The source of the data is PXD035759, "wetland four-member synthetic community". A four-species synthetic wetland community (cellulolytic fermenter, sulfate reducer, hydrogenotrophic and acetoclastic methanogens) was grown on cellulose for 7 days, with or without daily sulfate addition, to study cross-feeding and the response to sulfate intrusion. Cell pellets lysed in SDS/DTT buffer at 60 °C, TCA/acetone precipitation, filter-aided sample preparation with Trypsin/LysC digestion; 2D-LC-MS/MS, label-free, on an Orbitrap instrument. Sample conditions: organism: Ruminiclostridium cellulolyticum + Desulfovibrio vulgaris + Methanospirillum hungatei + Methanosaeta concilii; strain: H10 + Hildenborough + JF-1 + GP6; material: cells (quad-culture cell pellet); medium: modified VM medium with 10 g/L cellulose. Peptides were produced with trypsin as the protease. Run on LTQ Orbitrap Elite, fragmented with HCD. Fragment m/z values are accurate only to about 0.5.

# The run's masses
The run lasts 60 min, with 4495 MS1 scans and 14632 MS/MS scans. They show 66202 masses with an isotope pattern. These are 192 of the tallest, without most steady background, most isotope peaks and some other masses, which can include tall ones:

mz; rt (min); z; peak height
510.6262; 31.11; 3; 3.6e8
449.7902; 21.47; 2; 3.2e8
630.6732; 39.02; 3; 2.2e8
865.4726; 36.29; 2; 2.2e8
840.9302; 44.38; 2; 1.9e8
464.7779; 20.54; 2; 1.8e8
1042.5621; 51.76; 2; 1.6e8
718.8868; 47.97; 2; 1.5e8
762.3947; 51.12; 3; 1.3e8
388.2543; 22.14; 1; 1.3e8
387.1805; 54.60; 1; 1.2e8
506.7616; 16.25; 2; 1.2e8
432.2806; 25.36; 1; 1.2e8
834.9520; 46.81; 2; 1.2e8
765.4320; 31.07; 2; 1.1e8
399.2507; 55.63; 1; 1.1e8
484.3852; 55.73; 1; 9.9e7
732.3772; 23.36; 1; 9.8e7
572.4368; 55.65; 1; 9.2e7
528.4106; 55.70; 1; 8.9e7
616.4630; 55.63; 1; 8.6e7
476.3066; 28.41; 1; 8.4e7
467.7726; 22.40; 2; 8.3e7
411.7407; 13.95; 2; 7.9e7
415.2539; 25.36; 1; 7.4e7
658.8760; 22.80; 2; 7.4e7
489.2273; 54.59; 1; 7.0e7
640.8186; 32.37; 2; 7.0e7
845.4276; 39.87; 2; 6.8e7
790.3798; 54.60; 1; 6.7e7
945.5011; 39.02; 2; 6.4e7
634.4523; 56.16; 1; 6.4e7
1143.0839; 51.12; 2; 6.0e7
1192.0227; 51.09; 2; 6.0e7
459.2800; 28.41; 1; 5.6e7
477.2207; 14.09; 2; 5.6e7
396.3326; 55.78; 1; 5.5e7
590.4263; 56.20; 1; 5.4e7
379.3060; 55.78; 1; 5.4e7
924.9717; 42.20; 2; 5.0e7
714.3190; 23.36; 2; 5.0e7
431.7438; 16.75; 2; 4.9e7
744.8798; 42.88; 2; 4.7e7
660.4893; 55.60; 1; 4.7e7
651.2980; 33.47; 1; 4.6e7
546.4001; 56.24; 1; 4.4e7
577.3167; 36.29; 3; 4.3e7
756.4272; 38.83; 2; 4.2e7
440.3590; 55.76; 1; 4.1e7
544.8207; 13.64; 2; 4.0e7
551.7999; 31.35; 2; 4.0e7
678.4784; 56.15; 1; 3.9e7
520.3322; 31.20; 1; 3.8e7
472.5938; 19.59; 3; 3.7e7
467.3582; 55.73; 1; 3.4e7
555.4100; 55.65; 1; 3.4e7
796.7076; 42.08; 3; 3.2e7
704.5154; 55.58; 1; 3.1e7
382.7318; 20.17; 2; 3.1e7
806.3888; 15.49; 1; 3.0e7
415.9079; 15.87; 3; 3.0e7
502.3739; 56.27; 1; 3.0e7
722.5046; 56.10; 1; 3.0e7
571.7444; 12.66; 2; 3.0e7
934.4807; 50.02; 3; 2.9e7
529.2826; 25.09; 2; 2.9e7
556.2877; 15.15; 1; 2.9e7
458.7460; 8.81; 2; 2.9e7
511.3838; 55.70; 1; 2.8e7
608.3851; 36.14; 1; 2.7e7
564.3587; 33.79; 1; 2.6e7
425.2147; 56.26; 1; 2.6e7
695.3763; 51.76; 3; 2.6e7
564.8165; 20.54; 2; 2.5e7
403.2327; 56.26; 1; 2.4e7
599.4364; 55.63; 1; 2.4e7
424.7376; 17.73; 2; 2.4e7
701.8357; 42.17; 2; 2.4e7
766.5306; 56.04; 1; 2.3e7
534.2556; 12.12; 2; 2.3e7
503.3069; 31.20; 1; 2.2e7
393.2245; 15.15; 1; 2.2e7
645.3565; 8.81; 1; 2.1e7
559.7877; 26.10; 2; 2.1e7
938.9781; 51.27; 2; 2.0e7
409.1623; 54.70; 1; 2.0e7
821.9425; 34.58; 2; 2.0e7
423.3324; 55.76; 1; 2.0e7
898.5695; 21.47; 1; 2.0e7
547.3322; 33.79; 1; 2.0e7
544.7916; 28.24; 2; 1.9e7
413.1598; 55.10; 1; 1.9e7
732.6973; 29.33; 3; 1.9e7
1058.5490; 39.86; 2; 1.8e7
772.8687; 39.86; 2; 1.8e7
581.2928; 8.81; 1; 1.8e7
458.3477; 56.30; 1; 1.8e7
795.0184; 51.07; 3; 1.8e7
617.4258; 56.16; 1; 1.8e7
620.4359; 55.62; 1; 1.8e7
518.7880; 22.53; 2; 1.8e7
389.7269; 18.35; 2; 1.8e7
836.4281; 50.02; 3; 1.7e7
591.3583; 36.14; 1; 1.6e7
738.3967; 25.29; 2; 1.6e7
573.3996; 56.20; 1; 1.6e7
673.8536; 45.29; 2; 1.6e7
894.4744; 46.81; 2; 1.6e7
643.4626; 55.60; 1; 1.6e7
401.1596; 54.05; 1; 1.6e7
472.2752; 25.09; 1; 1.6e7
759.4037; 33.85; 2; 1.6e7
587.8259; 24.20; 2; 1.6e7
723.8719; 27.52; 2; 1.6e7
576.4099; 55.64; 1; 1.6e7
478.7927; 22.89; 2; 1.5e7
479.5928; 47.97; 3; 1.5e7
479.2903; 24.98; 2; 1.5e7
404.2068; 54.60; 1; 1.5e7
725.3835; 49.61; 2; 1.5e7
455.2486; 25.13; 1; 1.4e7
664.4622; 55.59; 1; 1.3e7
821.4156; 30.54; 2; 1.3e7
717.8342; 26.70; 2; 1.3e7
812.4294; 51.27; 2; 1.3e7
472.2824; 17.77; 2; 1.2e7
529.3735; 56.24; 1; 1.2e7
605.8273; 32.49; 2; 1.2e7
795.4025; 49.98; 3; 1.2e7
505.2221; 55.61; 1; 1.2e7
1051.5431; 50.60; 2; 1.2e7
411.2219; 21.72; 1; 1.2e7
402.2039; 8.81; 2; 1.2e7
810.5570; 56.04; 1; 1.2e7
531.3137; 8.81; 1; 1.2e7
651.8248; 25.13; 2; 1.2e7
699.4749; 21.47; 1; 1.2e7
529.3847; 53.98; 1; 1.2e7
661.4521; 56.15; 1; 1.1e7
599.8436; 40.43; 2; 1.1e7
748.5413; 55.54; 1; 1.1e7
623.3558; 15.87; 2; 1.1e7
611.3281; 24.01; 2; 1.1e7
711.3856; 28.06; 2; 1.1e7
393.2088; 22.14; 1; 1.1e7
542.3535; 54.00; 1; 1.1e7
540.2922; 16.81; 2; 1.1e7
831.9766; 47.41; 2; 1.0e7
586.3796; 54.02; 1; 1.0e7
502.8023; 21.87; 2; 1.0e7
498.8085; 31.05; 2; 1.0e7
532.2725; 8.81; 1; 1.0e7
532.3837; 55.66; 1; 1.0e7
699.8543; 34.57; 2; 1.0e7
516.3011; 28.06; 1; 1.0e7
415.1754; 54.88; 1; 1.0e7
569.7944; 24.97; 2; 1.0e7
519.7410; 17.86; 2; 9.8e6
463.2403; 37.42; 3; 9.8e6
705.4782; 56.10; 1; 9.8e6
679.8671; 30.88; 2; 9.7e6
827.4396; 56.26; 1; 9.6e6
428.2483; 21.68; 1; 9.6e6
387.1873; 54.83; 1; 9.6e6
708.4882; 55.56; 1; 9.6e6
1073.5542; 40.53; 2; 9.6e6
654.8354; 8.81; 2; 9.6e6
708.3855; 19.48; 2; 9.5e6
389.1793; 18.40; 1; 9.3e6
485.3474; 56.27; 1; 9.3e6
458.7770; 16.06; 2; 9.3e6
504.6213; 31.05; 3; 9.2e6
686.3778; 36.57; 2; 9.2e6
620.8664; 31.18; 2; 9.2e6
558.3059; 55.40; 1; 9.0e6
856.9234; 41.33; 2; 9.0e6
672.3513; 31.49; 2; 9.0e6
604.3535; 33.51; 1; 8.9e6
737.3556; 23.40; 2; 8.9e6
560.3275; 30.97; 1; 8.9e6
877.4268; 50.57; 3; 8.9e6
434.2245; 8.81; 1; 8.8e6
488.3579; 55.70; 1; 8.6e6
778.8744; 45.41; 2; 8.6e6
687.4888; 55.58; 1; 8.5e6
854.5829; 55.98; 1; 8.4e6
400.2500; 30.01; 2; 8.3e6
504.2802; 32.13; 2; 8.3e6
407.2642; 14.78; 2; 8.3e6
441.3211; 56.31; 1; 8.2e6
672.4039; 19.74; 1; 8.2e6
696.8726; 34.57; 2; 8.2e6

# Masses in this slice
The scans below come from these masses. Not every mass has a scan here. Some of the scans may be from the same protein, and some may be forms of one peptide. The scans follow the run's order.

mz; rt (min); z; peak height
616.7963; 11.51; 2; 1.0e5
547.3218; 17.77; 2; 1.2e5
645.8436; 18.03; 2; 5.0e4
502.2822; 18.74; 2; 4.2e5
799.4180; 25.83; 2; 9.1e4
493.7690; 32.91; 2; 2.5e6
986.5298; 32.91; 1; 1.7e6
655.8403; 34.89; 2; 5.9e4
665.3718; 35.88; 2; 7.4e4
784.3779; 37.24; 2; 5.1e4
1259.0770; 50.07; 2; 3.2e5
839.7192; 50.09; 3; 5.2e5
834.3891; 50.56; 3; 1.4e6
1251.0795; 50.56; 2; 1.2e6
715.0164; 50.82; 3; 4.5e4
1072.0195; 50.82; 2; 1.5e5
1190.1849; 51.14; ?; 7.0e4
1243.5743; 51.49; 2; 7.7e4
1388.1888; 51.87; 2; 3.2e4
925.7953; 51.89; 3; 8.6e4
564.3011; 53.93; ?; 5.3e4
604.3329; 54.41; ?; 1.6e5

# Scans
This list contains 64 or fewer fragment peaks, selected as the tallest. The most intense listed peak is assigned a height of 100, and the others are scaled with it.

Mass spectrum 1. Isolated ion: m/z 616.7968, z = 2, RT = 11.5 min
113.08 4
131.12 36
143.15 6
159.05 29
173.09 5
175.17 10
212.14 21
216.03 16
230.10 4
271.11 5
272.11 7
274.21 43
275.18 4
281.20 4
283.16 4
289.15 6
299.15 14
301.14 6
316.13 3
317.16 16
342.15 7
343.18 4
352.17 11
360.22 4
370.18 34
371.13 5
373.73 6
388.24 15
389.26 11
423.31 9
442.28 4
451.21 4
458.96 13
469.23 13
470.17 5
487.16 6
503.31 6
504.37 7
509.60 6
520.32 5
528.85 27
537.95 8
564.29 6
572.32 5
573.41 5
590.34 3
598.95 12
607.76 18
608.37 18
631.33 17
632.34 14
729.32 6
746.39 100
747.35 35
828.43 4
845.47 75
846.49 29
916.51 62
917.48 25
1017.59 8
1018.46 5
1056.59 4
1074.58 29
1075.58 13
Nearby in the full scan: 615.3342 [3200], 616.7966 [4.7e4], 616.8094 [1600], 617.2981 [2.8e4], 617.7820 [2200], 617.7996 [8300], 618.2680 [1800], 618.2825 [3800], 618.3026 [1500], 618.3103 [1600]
Proposed peptides: none found

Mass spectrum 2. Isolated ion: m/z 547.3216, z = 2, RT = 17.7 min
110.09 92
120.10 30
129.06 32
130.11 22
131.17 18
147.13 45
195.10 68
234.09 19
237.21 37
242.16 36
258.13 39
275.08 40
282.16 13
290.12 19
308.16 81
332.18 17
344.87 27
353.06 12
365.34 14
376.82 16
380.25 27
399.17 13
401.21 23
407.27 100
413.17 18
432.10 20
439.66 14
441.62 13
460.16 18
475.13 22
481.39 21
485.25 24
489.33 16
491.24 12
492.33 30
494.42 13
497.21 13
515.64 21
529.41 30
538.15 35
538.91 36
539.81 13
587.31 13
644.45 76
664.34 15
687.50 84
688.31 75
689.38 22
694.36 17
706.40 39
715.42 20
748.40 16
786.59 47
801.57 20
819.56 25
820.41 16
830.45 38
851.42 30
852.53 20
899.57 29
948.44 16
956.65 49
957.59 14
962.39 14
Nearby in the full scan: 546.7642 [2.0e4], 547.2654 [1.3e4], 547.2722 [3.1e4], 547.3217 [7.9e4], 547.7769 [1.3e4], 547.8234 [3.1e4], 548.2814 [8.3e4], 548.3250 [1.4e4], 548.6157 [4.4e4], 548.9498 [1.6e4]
Proposed peptides:
  HGIVPTTIQK (0.99)
Protein: UvrABC system protein B (uvrB, B8I1G9)
Peaks accounted for:
147.13	y1+
275.08	y2+
489.33	y4+
687.50	y6+
786.59	y7+
899.57	y8+
956.65	y9+
195.10	b2+
308.16	b3+
407.27	b4+
706.40	b7+
819.56	b8+
290.12	b3-H2O+
587.31	b6-H2O+
801.57	b8-H2O+
538.15	precursor-H2O++
820.41	b8+ isotope
957.59	y9+ isotope

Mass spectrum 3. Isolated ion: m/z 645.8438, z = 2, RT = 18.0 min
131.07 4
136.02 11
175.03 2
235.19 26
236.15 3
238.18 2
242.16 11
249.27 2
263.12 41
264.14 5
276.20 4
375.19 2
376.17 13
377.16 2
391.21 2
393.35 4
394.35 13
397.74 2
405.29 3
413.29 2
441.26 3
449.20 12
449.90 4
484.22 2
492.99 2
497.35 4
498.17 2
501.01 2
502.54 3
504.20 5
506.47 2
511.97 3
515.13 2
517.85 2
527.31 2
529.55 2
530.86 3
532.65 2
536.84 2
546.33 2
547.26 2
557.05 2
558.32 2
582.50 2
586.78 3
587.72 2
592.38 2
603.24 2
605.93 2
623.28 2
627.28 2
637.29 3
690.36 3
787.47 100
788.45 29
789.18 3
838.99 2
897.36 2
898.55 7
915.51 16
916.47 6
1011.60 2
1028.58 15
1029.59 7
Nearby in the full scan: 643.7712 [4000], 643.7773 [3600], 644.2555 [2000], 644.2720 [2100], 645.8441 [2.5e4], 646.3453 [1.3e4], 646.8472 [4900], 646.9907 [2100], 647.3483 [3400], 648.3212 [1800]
Proposed peptides:
  VYLQPSNNVTR (0.99)
Protein: S-layer domain protein (Ccel_0274, B8I581)
Peaks accounted for:
175.03	y1+
276.20	y2+
603.24	y5+
690.36	y6+
787.47	y7+
394.35	y7++
915.51	y8+
1028.58	y9+
263.12	b2+
376.17	b3+
504.20	b4+
916.47	b8+
449.20	y8-H2O++
235.19	a2+
136.02	immonium Y
377.16	b3+ isotope
788.45	y7+ isotope
1029.59	y9+ isotope

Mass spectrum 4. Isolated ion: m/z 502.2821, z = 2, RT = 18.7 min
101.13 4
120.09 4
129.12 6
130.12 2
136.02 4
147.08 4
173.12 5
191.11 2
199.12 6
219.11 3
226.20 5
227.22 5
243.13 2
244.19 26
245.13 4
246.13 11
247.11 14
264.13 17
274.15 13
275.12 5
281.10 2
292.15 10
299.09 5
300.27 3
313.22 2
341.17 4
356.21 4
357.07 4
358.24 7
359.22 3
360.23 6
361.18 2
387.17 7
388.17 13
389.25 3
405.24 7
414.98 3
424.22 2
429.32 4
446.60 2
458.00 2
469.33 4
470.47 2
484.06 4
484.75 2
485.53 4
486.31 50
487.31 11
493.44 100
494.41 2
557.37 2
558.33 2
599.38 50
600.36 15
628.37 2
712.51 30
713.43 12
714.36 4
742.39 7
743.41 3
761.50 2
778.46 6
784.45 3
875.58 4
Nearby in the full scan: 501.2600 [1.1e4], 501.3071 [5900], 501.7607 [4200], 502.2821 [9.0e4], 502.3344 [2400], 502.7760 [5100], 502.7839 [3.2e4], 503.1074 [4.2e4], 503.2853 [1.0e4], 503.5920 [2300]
Proposed peptides:
  QYILGANPK (0.99)
Protein: cellulase (Ccel_0740, B8I7W1)
Peaks accounted for:
147.08	y1+
244.19	y2+
358.24	y3+
429.32	y4+
486.31	y5+
599.38	y6+
712.51	y7+
875.58	y8+
292.15	b2+
405.24	b3+
129.12	y1-H2O+
226.20	y2-H2O+
341.17	y3-NH3+
469.33	y5-NH3+
274.15	b2-H2O+
387.17	b3-H2O+
388.17	b3-NH3+
557.37	b5-H2O+
628.37	b6-H2O+
742.39	b7-H2O+
101.13	a1+
264.13	a2+
493.44	precursor-H2O++
136.02	immonium Y
389.25	b3-NH3+ isotope
487.31	y5+ isotope
600.36	y6+ isotope
713.43	y7+ isotope

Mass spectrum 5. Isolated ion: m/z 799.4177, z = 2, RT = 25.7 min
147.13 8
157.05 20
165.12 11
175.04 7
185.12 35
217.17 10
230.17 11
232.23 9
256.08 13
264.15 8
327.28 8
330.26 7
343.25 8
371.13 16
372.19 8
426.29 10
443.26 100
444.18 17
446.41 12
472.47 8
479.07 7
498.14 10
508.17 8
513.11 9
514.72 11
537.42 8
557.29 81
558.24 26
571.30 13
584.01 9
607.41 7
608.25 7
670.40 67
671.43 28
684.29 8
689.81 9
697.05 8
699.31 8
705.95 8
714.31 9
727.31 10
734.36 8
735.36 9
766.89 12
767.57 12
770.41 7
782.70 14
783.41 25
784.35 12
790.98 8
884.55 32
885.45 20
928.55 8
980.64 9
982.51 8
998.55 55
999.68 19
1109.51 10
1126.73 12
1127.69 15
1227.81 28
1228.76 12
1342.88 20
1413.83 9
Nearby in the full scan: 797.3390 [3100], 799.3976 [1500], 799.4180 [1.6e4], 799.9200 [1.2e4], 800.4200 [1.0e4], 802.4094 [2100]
Proposed peptides:
  IAADTQNTLLNPNGR (0.99)
Protein: Replication-associated recombination protein A (Ccel_1936, B8I3E1)
Peaks accounted for:
175.04	y1+
232.23	y2+
443.26	y4+
557.29	y5+
670.40	y6+
783.41	y7+
884.55	y8+
998.55	y9+
1126.73	y10+
1227.81	y11+
1413.83	y13+
185.12	b2+
256.08	b3+
371.13	b4+
714.31	b7+
928.55	b9+
426.29	y4-NH3+
343.25	a4+
157.05	y1-H2O+ or a2+
444.18	y4+ isotope
558.24	y5+ isotope
671.43	y6+ isotope
784.35	y7+ isotope
885.45	y8+ isotope
999.68	y9+ isotope
1228.76	y11+ isotope

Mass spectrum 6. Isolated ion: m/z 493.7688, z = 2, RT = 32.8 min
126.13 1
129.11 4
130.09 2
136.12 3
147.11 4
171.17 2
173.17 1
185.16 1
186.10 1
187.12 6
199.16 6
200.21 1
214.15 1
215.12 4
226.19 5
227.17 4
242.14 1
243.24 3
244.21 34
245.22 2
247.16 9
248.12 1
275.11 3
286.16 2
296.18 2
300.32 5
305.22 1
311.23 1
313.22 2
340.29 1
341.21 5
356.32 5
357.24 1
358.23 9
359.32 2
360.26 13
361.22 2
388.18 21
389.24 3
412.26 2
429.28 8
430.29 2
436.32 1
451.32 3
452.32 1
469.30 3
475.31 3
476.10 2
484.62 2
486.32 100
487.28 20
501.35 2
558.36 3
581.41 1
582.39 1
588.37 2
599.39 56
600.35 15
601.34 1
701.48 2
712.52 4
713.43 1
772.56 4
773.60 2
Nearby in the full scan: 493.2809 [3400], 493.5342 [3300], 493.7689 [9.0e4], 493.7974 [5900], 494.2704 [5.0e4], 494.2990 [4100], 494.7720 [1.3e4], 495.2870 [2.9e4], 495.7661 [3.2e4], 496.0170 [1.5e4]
Against scan 4, the neutral mass is about 17.03 Da lighter. The peaks in common include scan 4's y1+, y2+, y3+, y4+, y5+, y6+ and y7+. Moved by the same mass: that scan's b2+ to 275.11, b3+ to 388.18.
Proposed peptides:
  (-17.03)-QYILGANPK (0.99)
Protein: cellulase (Ccel_0740, B8I7W1)
Peaks accounted for:
147.11	y1+
244.21	y2+
358.23	y3+
429.28	y4+
215.12	y4++
486.32	y5+
599.39	y6+
300.32	y6++
712.52	y7+
275.11	b2+
388.18	b3+
501.35	b4+
558.36	b5+
129.11	y1-H2O+
226.19	y2-H2O+
341.21	y3-NH3+
469.30	y5-NH3+
247.16	a2+
360.26	a3+
136.12	immonium Y
359.32	y3+ isotope
389.24	b3+ isotope
430.29	y4+ isotope
487.28	y5+ isotope
600.35	y6+ isotope
713.43	y7+ isotope

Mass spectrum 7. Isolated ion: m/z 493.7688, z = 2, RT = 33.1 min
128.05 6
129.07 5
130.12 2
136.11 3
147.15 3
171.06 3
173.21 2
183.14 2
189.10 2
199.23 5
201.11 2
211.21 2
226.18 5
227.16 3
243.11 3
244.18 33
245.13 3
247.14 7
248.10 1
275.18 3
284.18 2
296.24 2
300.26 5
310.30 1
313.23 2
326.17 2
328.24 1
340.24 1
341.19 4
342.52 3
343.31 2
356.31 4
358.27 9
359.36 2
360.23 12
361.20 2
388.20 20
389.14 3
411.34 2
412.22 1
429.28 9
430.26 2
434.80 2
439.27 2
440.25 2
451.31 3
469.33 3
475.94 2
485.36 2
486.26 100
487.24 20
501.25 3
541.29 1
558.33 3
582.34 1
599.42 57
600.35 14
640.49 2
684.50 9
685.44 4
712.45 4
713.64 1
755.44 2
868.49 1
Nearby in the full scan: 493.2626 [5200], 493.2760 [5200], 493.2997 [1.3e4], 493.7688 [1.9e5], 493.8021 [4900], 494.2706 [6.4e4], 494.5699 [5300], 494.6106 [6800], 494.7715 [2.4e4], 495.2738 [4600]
Same precursor as scan 6 and at about the same time. Shared peaks include scan 6's y1+, y2+, y3+, y4+, y5+, y6+, y6++ and y7+.
Proposed peptides:
  (-17.03)-QYILGANPK (0.99)
Protein: cellulase (Ccel_0740, B8I7W1)
Peaks accounted for:
147.15	y1+
244.18	y2+
358.27	y3+
429.28	y4+
486.26	y5+
599.42	y6+
300.26	y6++
712.45	y7+
275.18	b2+
388.20	b3+
501.25	b4+
558.33	b5+
226.18	y2-H2O+
341.19	y3-NH3+
469.33	y5-NH3+
247.14	a2+
360.23	a3+
136.11	immonium Y
359.36	y3+ isotope
389.14	b3+ isotope
430.26	y4+ isotope
487.24	y5+ isotope
600.35	y6+ isotope
713.64	y7+ isotope

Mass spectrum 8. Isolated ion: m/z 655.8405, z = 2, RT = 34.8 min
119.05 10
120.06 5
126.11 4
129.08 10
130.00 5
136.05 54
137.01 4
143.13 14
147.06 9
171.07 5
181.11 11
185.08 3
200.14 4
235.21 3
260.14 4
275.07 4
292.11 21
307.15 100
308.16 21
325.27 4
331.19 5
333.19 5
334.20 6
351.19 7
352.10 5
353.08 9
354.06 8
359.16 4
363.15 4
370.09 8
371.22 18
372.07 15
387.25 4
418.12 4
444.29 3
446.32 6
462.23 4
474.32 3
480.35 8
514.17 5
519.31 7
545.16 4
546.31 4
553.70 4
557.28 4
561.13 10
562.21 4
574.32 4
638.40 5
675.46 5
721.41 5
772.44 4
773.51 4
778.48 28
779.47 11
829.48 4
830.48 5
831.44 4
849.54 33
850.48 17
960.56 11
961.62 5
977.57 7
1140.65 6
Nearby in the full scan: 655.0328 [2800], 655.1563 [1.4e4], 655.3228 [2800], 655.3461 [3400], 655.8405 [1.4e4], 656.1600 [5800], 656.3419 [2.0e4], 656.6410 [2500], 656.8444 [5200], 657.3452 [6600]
Proposed peptides:
  GIYQAGFQDALK (0.99)
Protein: Uncharacterized protein (Ccel_3268, B8I101)
Peaks accounted for:
147.06	y1+
260.14	y2+
331.19	y3+
446.32	y4+
574.32	y5+
721.41	y6+
778.48	y7+
849.54	y8+
977.57	y9+
1140.65	y10+
171.07	b2+
334.20	b3+
462.23	b4+
129.08	y1-H2O+
557.28	y5-NH3+
960.56	y9-NH3+
480.35	y9-H2O++
444.29	b4-H2O+
143.13	a2+
136.05	immonium Y
779.47	y7+ isotope
850.48	y8+ isotope
961.62	y9-NH3+ isotope

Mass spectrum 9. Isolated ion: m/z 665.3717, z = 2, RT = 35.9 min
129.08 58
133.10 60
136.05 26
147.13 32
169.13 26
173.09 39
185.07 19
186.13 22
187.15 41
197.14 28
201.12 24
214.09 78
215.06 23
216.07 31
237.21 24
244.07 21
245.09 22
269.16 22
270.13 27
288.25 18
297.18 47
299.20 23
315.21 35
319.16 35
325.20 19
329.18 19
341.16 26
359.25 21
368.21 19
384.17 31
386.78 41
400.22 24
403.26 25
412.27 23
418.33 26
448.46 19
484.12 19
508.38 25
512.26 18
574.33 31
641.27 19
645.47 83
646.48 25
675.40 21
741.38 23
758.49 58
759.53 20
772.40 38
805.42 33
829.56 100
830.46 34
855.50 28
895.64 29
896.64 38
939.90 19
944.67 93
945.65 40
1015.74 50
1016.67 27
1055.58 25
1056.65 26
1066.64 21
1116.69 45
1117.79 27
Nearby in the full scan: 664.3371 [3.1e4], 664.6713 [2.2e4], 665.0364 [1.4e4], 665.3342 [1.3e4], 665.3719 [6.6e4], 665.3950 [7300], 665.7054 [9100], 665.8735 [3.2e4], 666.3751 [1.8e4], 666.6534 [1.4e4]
Proposed peptides:
  VNTADAIASQLVK (0.99)
Protein: Extracellular solute-binding protein family 5 (Ccel_0608, B8I765)
Peaks accounted for:
147.13	y1+
359.25	y3+
574.33	y5+
645.47	y6+
758.49	y7+
829.56	y8+
944.67	y9+
1015.74	y10+
508.38	y10++
1116.69	y11+
214.09	b2+
315.21	b3+
129.08	y1-H2O+
197.14	b2-NH3+
297.18	b3-H2O+
368.21	b4-H2O+
1066.64	b11-H2O+
186.13	a2+
1056.65	a11+
646.48	y6+ isotope
759.53	y7+ isotope
830.46	y8+ isotope
945.65	y9+ isotope
1016.67	y10+ isotope
1117.79	y11+ isotope

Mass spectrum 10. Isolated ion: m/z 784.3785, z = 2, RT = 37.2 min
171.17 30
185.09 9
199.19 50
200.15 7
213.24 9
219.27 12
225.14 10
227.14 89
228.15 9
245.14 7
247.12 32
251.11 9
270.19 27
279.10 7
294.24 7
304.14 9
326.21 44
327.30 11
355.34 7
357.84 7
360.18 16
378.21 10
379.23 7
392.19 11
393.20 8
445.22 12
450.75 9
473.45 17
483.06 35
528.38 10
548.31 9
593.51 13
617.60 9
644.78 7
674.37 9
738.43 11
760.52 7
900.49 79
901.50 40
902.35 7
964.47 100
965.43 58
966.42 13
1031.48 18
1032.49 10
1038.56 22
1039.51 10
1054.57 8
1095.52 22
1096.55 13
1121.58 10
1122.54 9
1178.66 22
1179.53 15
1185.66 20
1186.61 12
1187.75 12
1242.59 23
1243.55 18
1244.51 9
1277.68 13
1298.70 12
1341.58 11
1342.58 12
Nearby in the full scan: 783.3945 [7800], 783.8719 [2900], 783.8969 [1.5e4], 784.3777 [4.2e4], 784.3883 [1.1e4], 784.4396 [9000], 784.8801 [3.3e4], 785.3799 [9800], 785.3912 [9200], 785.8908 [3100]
Proposed peptides:
  IIVFMPEGM(+15.99)TEER (0.99)
Protein: Pyridoxal-5'-phosphate-dependent protein beta subunit (Ccel_0413, B8I5Y0)
Peaks accounted for:
304.14	y2+
738.43	y6+
964.47	y8+
483.06	y8++
1095.52	y9+
548.31	y9++
1242.59	y10+
1341.58	y11+
227.14	b2+
326.21	b3+
473.45	b4+
199.19	a2+
965.43	y8+ isotope
1096.55	y9+ isotope
1243.55	y10+ isotope

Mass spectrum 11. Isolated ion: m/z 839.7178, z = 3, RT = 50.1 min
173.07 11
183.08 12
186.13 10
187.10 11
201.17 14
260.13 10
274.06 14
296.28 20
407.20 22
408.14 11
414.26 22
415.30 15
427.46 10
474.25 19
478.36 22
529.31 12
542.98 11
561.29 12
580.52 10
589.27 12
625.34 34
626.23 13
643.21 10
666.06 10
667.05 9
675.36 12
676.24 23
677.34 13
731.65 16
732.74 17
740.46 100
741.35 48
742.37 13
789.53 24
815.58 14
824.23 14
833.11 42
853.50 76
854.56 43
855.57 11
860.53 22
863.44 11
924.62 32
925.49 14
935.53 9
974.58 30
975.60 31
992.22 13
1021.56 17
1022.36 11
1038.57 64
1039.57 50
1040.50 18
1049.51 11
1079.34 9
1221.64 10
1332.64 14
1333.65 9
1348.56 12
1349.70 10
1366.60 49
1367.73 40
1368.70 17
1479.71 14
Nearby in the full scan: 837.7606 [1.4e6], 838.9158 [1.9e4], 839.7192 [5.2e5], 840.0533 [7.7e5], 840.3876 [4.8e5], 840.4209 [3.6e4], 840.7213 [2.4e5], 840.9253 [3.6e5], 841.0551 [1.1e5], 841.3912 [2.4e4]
Proposed peptides:
  ISLTNSDM(+15.99)NSDGDINALDFAM(+15.99)LK (0.99)
Protein: cellulase (Ccel_0740, B8I7W1)
Peaks accounted for:
260.13	y2+
407.20	y3+
478.36	y4+
625.34	y5+
740.46	y6+
853.50	y7+
427.46	y7++
924.62	y8+
1038.57	y9+
201.17	b2+
529.31	b5+
1366.60	b13+
1479.71	b14+
833.11	b16++
1021.56	y9-NH3+
183.08	b2-H2O+
296.28	b3-H2O+
1348.56	b13-H2O+
626.23	y5+ isotope
741.35	y6+ isotope
854.56	y7+ isotope
925.49	y8+ isotope
1039.57	y9+ isotope
1349.70	b13-H2O+ isotope
1367.73	b13+ isotope

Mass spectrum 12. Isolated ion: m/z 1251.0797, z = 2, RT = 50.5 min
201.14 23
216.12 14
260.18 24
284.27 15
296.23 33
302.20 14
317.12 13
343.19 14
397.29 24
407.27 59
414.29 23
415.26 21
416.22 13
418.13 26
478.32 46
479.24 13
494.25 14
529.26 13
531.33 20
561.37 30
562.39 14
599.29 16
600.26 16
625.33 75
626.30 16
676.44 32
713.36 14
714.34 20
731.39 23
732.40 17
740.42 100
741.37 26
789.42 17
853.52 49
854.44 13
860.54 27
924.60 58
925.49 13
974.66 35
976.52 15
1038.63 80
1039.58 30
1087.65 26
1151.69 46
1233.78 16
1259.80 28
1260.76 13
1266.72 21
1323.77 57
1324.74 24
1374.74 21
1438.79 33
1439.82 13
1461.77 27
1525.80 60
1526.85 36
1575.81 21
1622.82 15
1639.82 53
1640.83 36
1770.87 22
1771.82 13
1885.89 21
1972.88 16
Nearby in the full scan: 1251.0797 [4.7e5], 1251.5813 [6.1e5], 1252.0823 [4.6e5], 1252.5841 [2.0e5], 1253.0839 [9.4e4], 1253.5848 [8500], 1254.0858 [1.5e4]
Relative to scan 11, the neutral mass is about 15.99 Da lighter. Recurring here: scan 11's y2+, y3+, y4+, y5+, y6+, y7+, y8+ and y9+.
Proposed peptides:
  ISLTNSDMNSDGDINALDFAM(+15.99)LK (0.99)
Protein: cellulase (Ccel_0740, B8I7W1)
Peaks accounted for:
260.18	y2+
407.27	y3+
478.32	y4+
625.33	y5+
740.42	y6+
853.52	y7+
924.60	y8+
1038.63	y9+
1151.69	y10+
1266.72	y11+
1323.77	y12+
1438.79	y13+
1525.80	y14+
1639.82	y15+
1770.87	y16+
1885.89	y17+
1972.88	y18+
201.14	b2+
529.26	b5+
731.39	b7+
976.52	b9+
1622.82	y15-NH3+
296.23	b3-H2O+
397.29	b4-H2O+
599.29	b6-NH3+
713.36	b7-H2O+
714.34	b7-NH3+
479.24	y4+ isotope
626.30	y5+ isotope
741.37	y6+ isotope
854.44	y7+ isotope
925.49	y8+ isotope
1039.58	y9+ isotope
1324.74	y12+ isotope
1439.82	y13+ isotope
1526.85	y14+ isotope
1640.83	y15+ isotope
1771.82	y16+ isotope

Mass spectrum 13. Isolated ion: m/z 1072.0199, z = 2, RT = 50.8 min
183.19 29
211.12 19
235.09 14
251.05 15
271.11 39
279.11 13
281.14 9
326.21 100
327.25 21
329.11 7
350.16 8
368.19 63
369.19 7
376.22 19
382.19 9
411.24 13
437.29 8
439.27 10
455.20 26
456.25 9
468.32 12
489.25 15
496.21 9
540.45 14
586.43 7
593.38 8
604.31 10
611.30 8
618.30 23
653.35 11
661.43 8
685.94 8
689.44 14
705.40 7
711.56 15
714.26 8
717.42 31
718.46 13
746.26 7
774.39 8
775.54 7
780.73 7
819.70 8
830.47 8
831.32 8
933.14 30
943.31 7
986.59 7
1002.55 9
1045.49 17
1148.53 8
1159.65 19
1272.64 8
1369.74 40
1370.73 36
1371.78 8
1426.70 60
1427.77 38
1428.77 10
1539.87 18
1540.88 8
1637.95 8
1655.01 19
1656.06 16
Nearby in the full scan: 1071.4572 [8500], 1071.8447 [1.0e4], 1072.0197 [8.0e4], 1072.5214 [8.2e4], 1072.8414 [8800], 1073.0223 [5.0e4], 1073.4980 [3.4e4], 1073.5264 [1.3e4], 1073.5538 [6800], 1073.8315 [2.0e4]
Proposed peptides:
  DYPIDLGPLNSQIVYSPHD (0.99)
Protein: cellulase (Ccel_0740, B8I7W1)
Peaks accounted for:
271.11	y2+
368.19	y3+
455.20	y4+
618.30	y5+
830.47	y7+
1045.49	y9+
1159.65	y10+
1272.64	y11+
1369.74	y12+
1426.70	y13+
1539.87	y14+
1655.01	y15+
933.14	y17++
279.11	b2+
376.22	b3+
489.25	b4+
604.31	b5+
774.39	b7+
350.16	y3-H2O+
437.29	y4-H2O+
586.43	b5-H2O+
251.05	a2+
689.44	a6+
717.42	y6+ or b6+
369.19	y3+ isotope
456.25	y4+ isotope
1370.73	y12+ isotope
1427.77	y13+ isotope
1540.88	y14+ isotope
1656.06	y15+ isotope

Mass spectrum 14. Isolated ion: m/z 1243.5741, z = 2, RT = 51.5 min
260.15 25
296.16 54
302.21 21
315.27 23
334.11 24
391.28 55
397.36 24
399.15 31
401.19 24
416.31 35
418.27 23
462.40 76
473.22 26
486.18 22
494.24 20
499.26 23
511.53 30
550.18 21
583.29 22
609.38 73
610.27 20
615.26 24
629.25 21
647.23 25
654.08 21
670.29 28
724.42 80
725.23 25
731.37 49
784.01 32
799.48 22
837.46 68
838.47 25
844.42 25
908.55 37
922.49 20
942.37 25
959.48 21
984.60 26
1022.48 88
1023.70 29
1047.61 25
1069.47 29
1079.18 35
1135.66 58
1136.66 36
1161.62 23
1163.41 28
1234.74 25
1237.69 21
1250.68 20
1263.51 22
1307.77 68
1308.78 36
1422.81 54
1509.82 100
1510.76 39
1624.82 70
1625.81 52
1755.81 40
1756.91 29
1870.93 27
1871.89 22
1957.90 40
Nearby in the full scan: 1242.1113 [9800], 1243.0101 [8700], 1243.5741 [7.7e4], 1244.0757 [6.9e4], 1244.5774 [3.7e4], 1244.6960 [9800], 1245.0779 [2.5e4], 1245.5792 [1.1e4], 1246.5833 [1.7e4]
Compared with scan 12, the neutral mass is about 15.01 Da lighter. Recurring here: scan 12's b7+ and y2+. Moved by the same mass: that scan's y15+ to 1624.82, y16+ to 1755.81, y17+ to 1870.93, y18+ to 1957.90.
Proposed peptides:
  ISLTNSDMN(+0.98)SDGDINALDFAMLK (0.80)
  ISLTNSDMNSDGDIN(+0.98)ALDFAMLK (0.10)
Protein: cellulase (Ccel_0740, B8I7W1)
Fragments explained for the first candidate:
260.15	y2+
391.28	y3+
462.40	y4+
609.38	y5+
724.42	y6+
837.46	y7+
908.55	y8+
1022.48	y9+
1135.66	y10+
1250.68	y11+
1307.77	y12+
1422.81	y13+
1509.82	y14+
1624.82	y15+
1755.81	y16+
1870.93	y17+
1957.90	y18+
731.37	b7+
296.16	b3-H2O+
397.36	b4-H2O+
844.42	b8-H2O+
959.48	b9-H2O+
1047.61	b10-NH3+
1234.74	precursor-H2O++
610.27	y5+ isotope
725.23	y6+ isotope
838.47	y7+ isotope
1136.66	y10+ isotope
1308.78	y12+ isotope
1510.76	y14+ isotope
1625.81	y15+ isotope
1756.91	y16+ isotope
1871.89	y17+ isotope

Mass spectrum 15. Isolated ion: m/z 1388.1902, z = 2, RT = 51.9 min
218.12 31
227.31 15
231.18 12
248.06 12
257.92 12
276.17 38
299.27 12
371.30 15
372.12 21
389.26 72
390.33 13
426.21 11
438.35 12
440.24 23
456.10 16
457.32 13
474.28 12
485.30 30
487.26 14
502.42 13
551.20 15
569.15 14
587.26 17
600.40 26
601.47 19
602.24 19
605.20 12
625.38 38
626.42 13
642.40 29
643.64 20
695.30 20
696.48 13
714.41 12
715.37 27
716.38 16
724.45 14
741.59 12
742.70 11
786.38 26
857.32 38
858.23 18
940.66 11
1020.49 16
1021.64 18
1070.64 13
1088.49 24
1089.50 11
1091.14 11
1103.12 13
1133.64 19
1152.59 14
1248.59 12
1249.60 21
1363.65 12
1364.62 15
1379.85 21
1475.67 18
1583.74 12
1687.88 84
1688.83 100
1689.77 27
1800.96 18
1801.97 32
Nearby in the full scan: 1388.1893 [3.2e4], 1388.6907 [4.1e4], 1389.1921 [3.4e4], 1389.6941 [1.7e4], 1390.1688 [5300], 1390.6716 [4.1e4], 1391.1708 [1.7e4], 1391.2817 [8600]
Proposed peptides:
  QFLLGTVTDLPVQDDLYAADLD(-18.01)GDAK (0.60)
  QFLLGTVTDLPVQDDLYAADLDGD(-18.01)AK (0.30)
Protein: cellulase (Ccel_2395, B8I5J2)
Fragments explained for the first candidate:
218.12	y2+
487.26	y5+
600.40	y6+
715.37	y7+
786.38	y8+
857.32	y9+
1020.49	y10+
1133.64	y11+
1248.59	y12+
1363.65	y13+
1687.88	y16+
1800.96	y17+
276.17	b2+
389.26	b3+
502.42	b4+
1088.49	b10+
371.30	b3-H2O+
485.30	b4-NH3+
642.40	b6-H2O+
741.59	b7-H2O+
1070.64	b10-H2O+
248.06	a2+
474.28	a4+
372.12	b3-NH3+ or y4-H2O+
716.38	y7+ isotope
858.23	y9+ isotope
1089.50	b10+ isotope
1688.83	y16+ isotope

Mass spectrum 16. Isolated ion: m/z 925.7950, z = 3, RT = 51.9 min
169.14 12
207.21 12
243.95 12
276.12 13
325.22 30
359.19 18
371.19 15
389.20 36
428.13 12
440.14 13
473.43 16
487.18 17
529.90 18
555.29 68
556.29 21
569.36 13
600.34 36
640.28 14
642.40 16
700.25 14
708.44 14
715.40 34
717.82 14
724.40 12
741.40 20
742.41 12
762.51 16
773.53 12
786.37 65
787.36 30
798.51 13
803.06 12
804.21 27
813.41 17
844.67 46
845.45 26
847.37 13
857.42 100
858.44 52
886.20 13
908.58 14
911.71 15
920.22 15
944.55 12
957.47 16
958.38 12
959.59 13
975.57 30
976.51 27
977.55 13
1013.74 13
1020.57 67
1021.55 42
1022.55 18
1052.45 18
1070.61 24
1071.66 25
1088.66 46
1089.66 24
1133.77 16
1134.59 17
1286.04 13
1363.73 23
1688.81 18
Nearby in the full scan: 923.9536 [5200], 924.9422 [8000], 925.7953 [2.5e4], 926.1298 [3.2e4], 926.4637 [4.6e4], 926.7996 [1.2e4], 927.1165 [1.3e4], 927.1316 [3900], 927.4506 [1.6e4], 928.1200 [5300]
Proposed peptides:
  QFLLGTVTDLPVQDDLYAADLDGD(-18.01)AK (0.45)
  QFLLGTVTDLPVQDDLYAADLD(-18.01)GDAK (0.40)
Protein: cellulase (Ccel_2395, B8I5J2)
Fragments explained for the first candidate:
487.18	y5+
600.34	y6+
715.40	y7+
786.37	y8+
857.42	y9+
1020.57	y10+
1363.73	y13+
844.67	y16++
276.12	b2+
389.20	b3+
975.57	b9+
642.40	b6-H2O+
741.40	b7-H2O+
957.47	b9-H2O+
1070.61	b10-H2O+
1071.66	b10-NH3+
1088.66	b10+ or b20++
920.22	precursor-H2O+++
787.36	y8+ isotope
858.44	y9+ isotope
1021.55	y10+ isotope

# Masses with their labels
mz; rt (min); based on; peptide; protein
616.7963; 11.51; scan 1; not assigned; -
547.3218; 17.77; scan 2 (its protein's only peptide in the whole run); HGIVPTTIQK; uvrB (rests on one peptide)
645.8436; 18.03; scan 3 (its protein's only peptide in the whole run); VYLQPSNNVTR; S-layer domain protein (B8I581) (rests on one peptide)
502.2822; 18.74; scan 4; QYILGANPK; cellulase (B8I7W1)
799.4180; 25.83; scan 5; IAADTQNTLLNPNGR; Replication-associated recombination protein A (B8I3E1)
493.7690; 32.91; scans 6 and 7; (-17.03)-QYILGANPK; cellulase (B8I7W1)
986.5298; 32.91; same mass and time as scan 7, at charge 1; (-17.03)-QYILGANPK; cellulase (B8I7W1)
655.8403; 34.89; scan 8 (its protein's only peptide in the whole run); GIYQAGFQDALK; Uncharacterized protein (B8I101) (rests on one peptide)
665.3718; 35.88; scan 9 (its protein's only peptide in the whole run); VNTADAIASQLVK; Extracellular solute-binding protein family 5 (B8I765) (rests on one peptide)
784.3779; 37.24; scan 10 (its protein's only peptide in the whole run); IIVFMPEGM(+15.99)TEER; Pyridoxal-5'-phosphate-dependent protein beta subunit (B8I5Y0) (rests on one peptide)
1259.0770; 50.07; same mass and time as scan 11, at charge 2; ISLTNSDM(+15.99)NSDGDINALDFAM(+15.99)LK; cellulase (B8I7W1)
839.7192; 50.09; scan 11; ISLTNSDM(+15.99)NSDGDINALDFAM(+15.99)LK; cellulase (B8I7W1)
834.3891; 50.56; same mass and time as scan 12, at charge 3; ISLTNSDMNSDGDINALDFAM(+15.99)LK; cellulase (B8I7W1)
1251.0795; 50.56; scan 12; ISLTNSDMNSDGDINALDFAM(+15.99)LK; cellulase (B8I7W1)
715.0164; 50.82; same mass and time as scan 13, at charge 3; DYPIDLGPLNSQIVYSPHD; cellulase (B8I7W1)
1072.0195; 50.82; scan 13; DYPIDLGPLNSQIVYSPHD; cellulase (B8I7W1)
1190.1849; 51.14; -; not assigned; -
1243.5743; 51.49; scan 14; ISLTNSDMN(+0.98)SDGDINALDFAMLK (site uncertain); cellulase (B8I7W1)
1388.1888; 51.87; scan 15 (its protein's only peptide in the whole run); QFLLGTVTDLPVQDDLYAADLD(-18.01)GDAK (site uncertain); cellulase (B8I5J2) (rests on one peptide)
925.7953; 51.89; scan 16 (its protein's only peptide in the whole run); QFLLGTVTDLPVQDDLYAADLDGD(-18.01)AK (site uncertain); cellulase (B8I5J2) (rests on one peptide)
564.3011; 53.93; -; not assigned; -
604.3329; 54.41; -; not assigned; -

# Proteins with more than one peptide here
- Scans 4, 6, 7, 11, 12, 13 and 14: 3 peptides of cellulase (Ccel_0740, B8I7W1). These scans cover residues 313-331 and 497-528 of its 534 residues.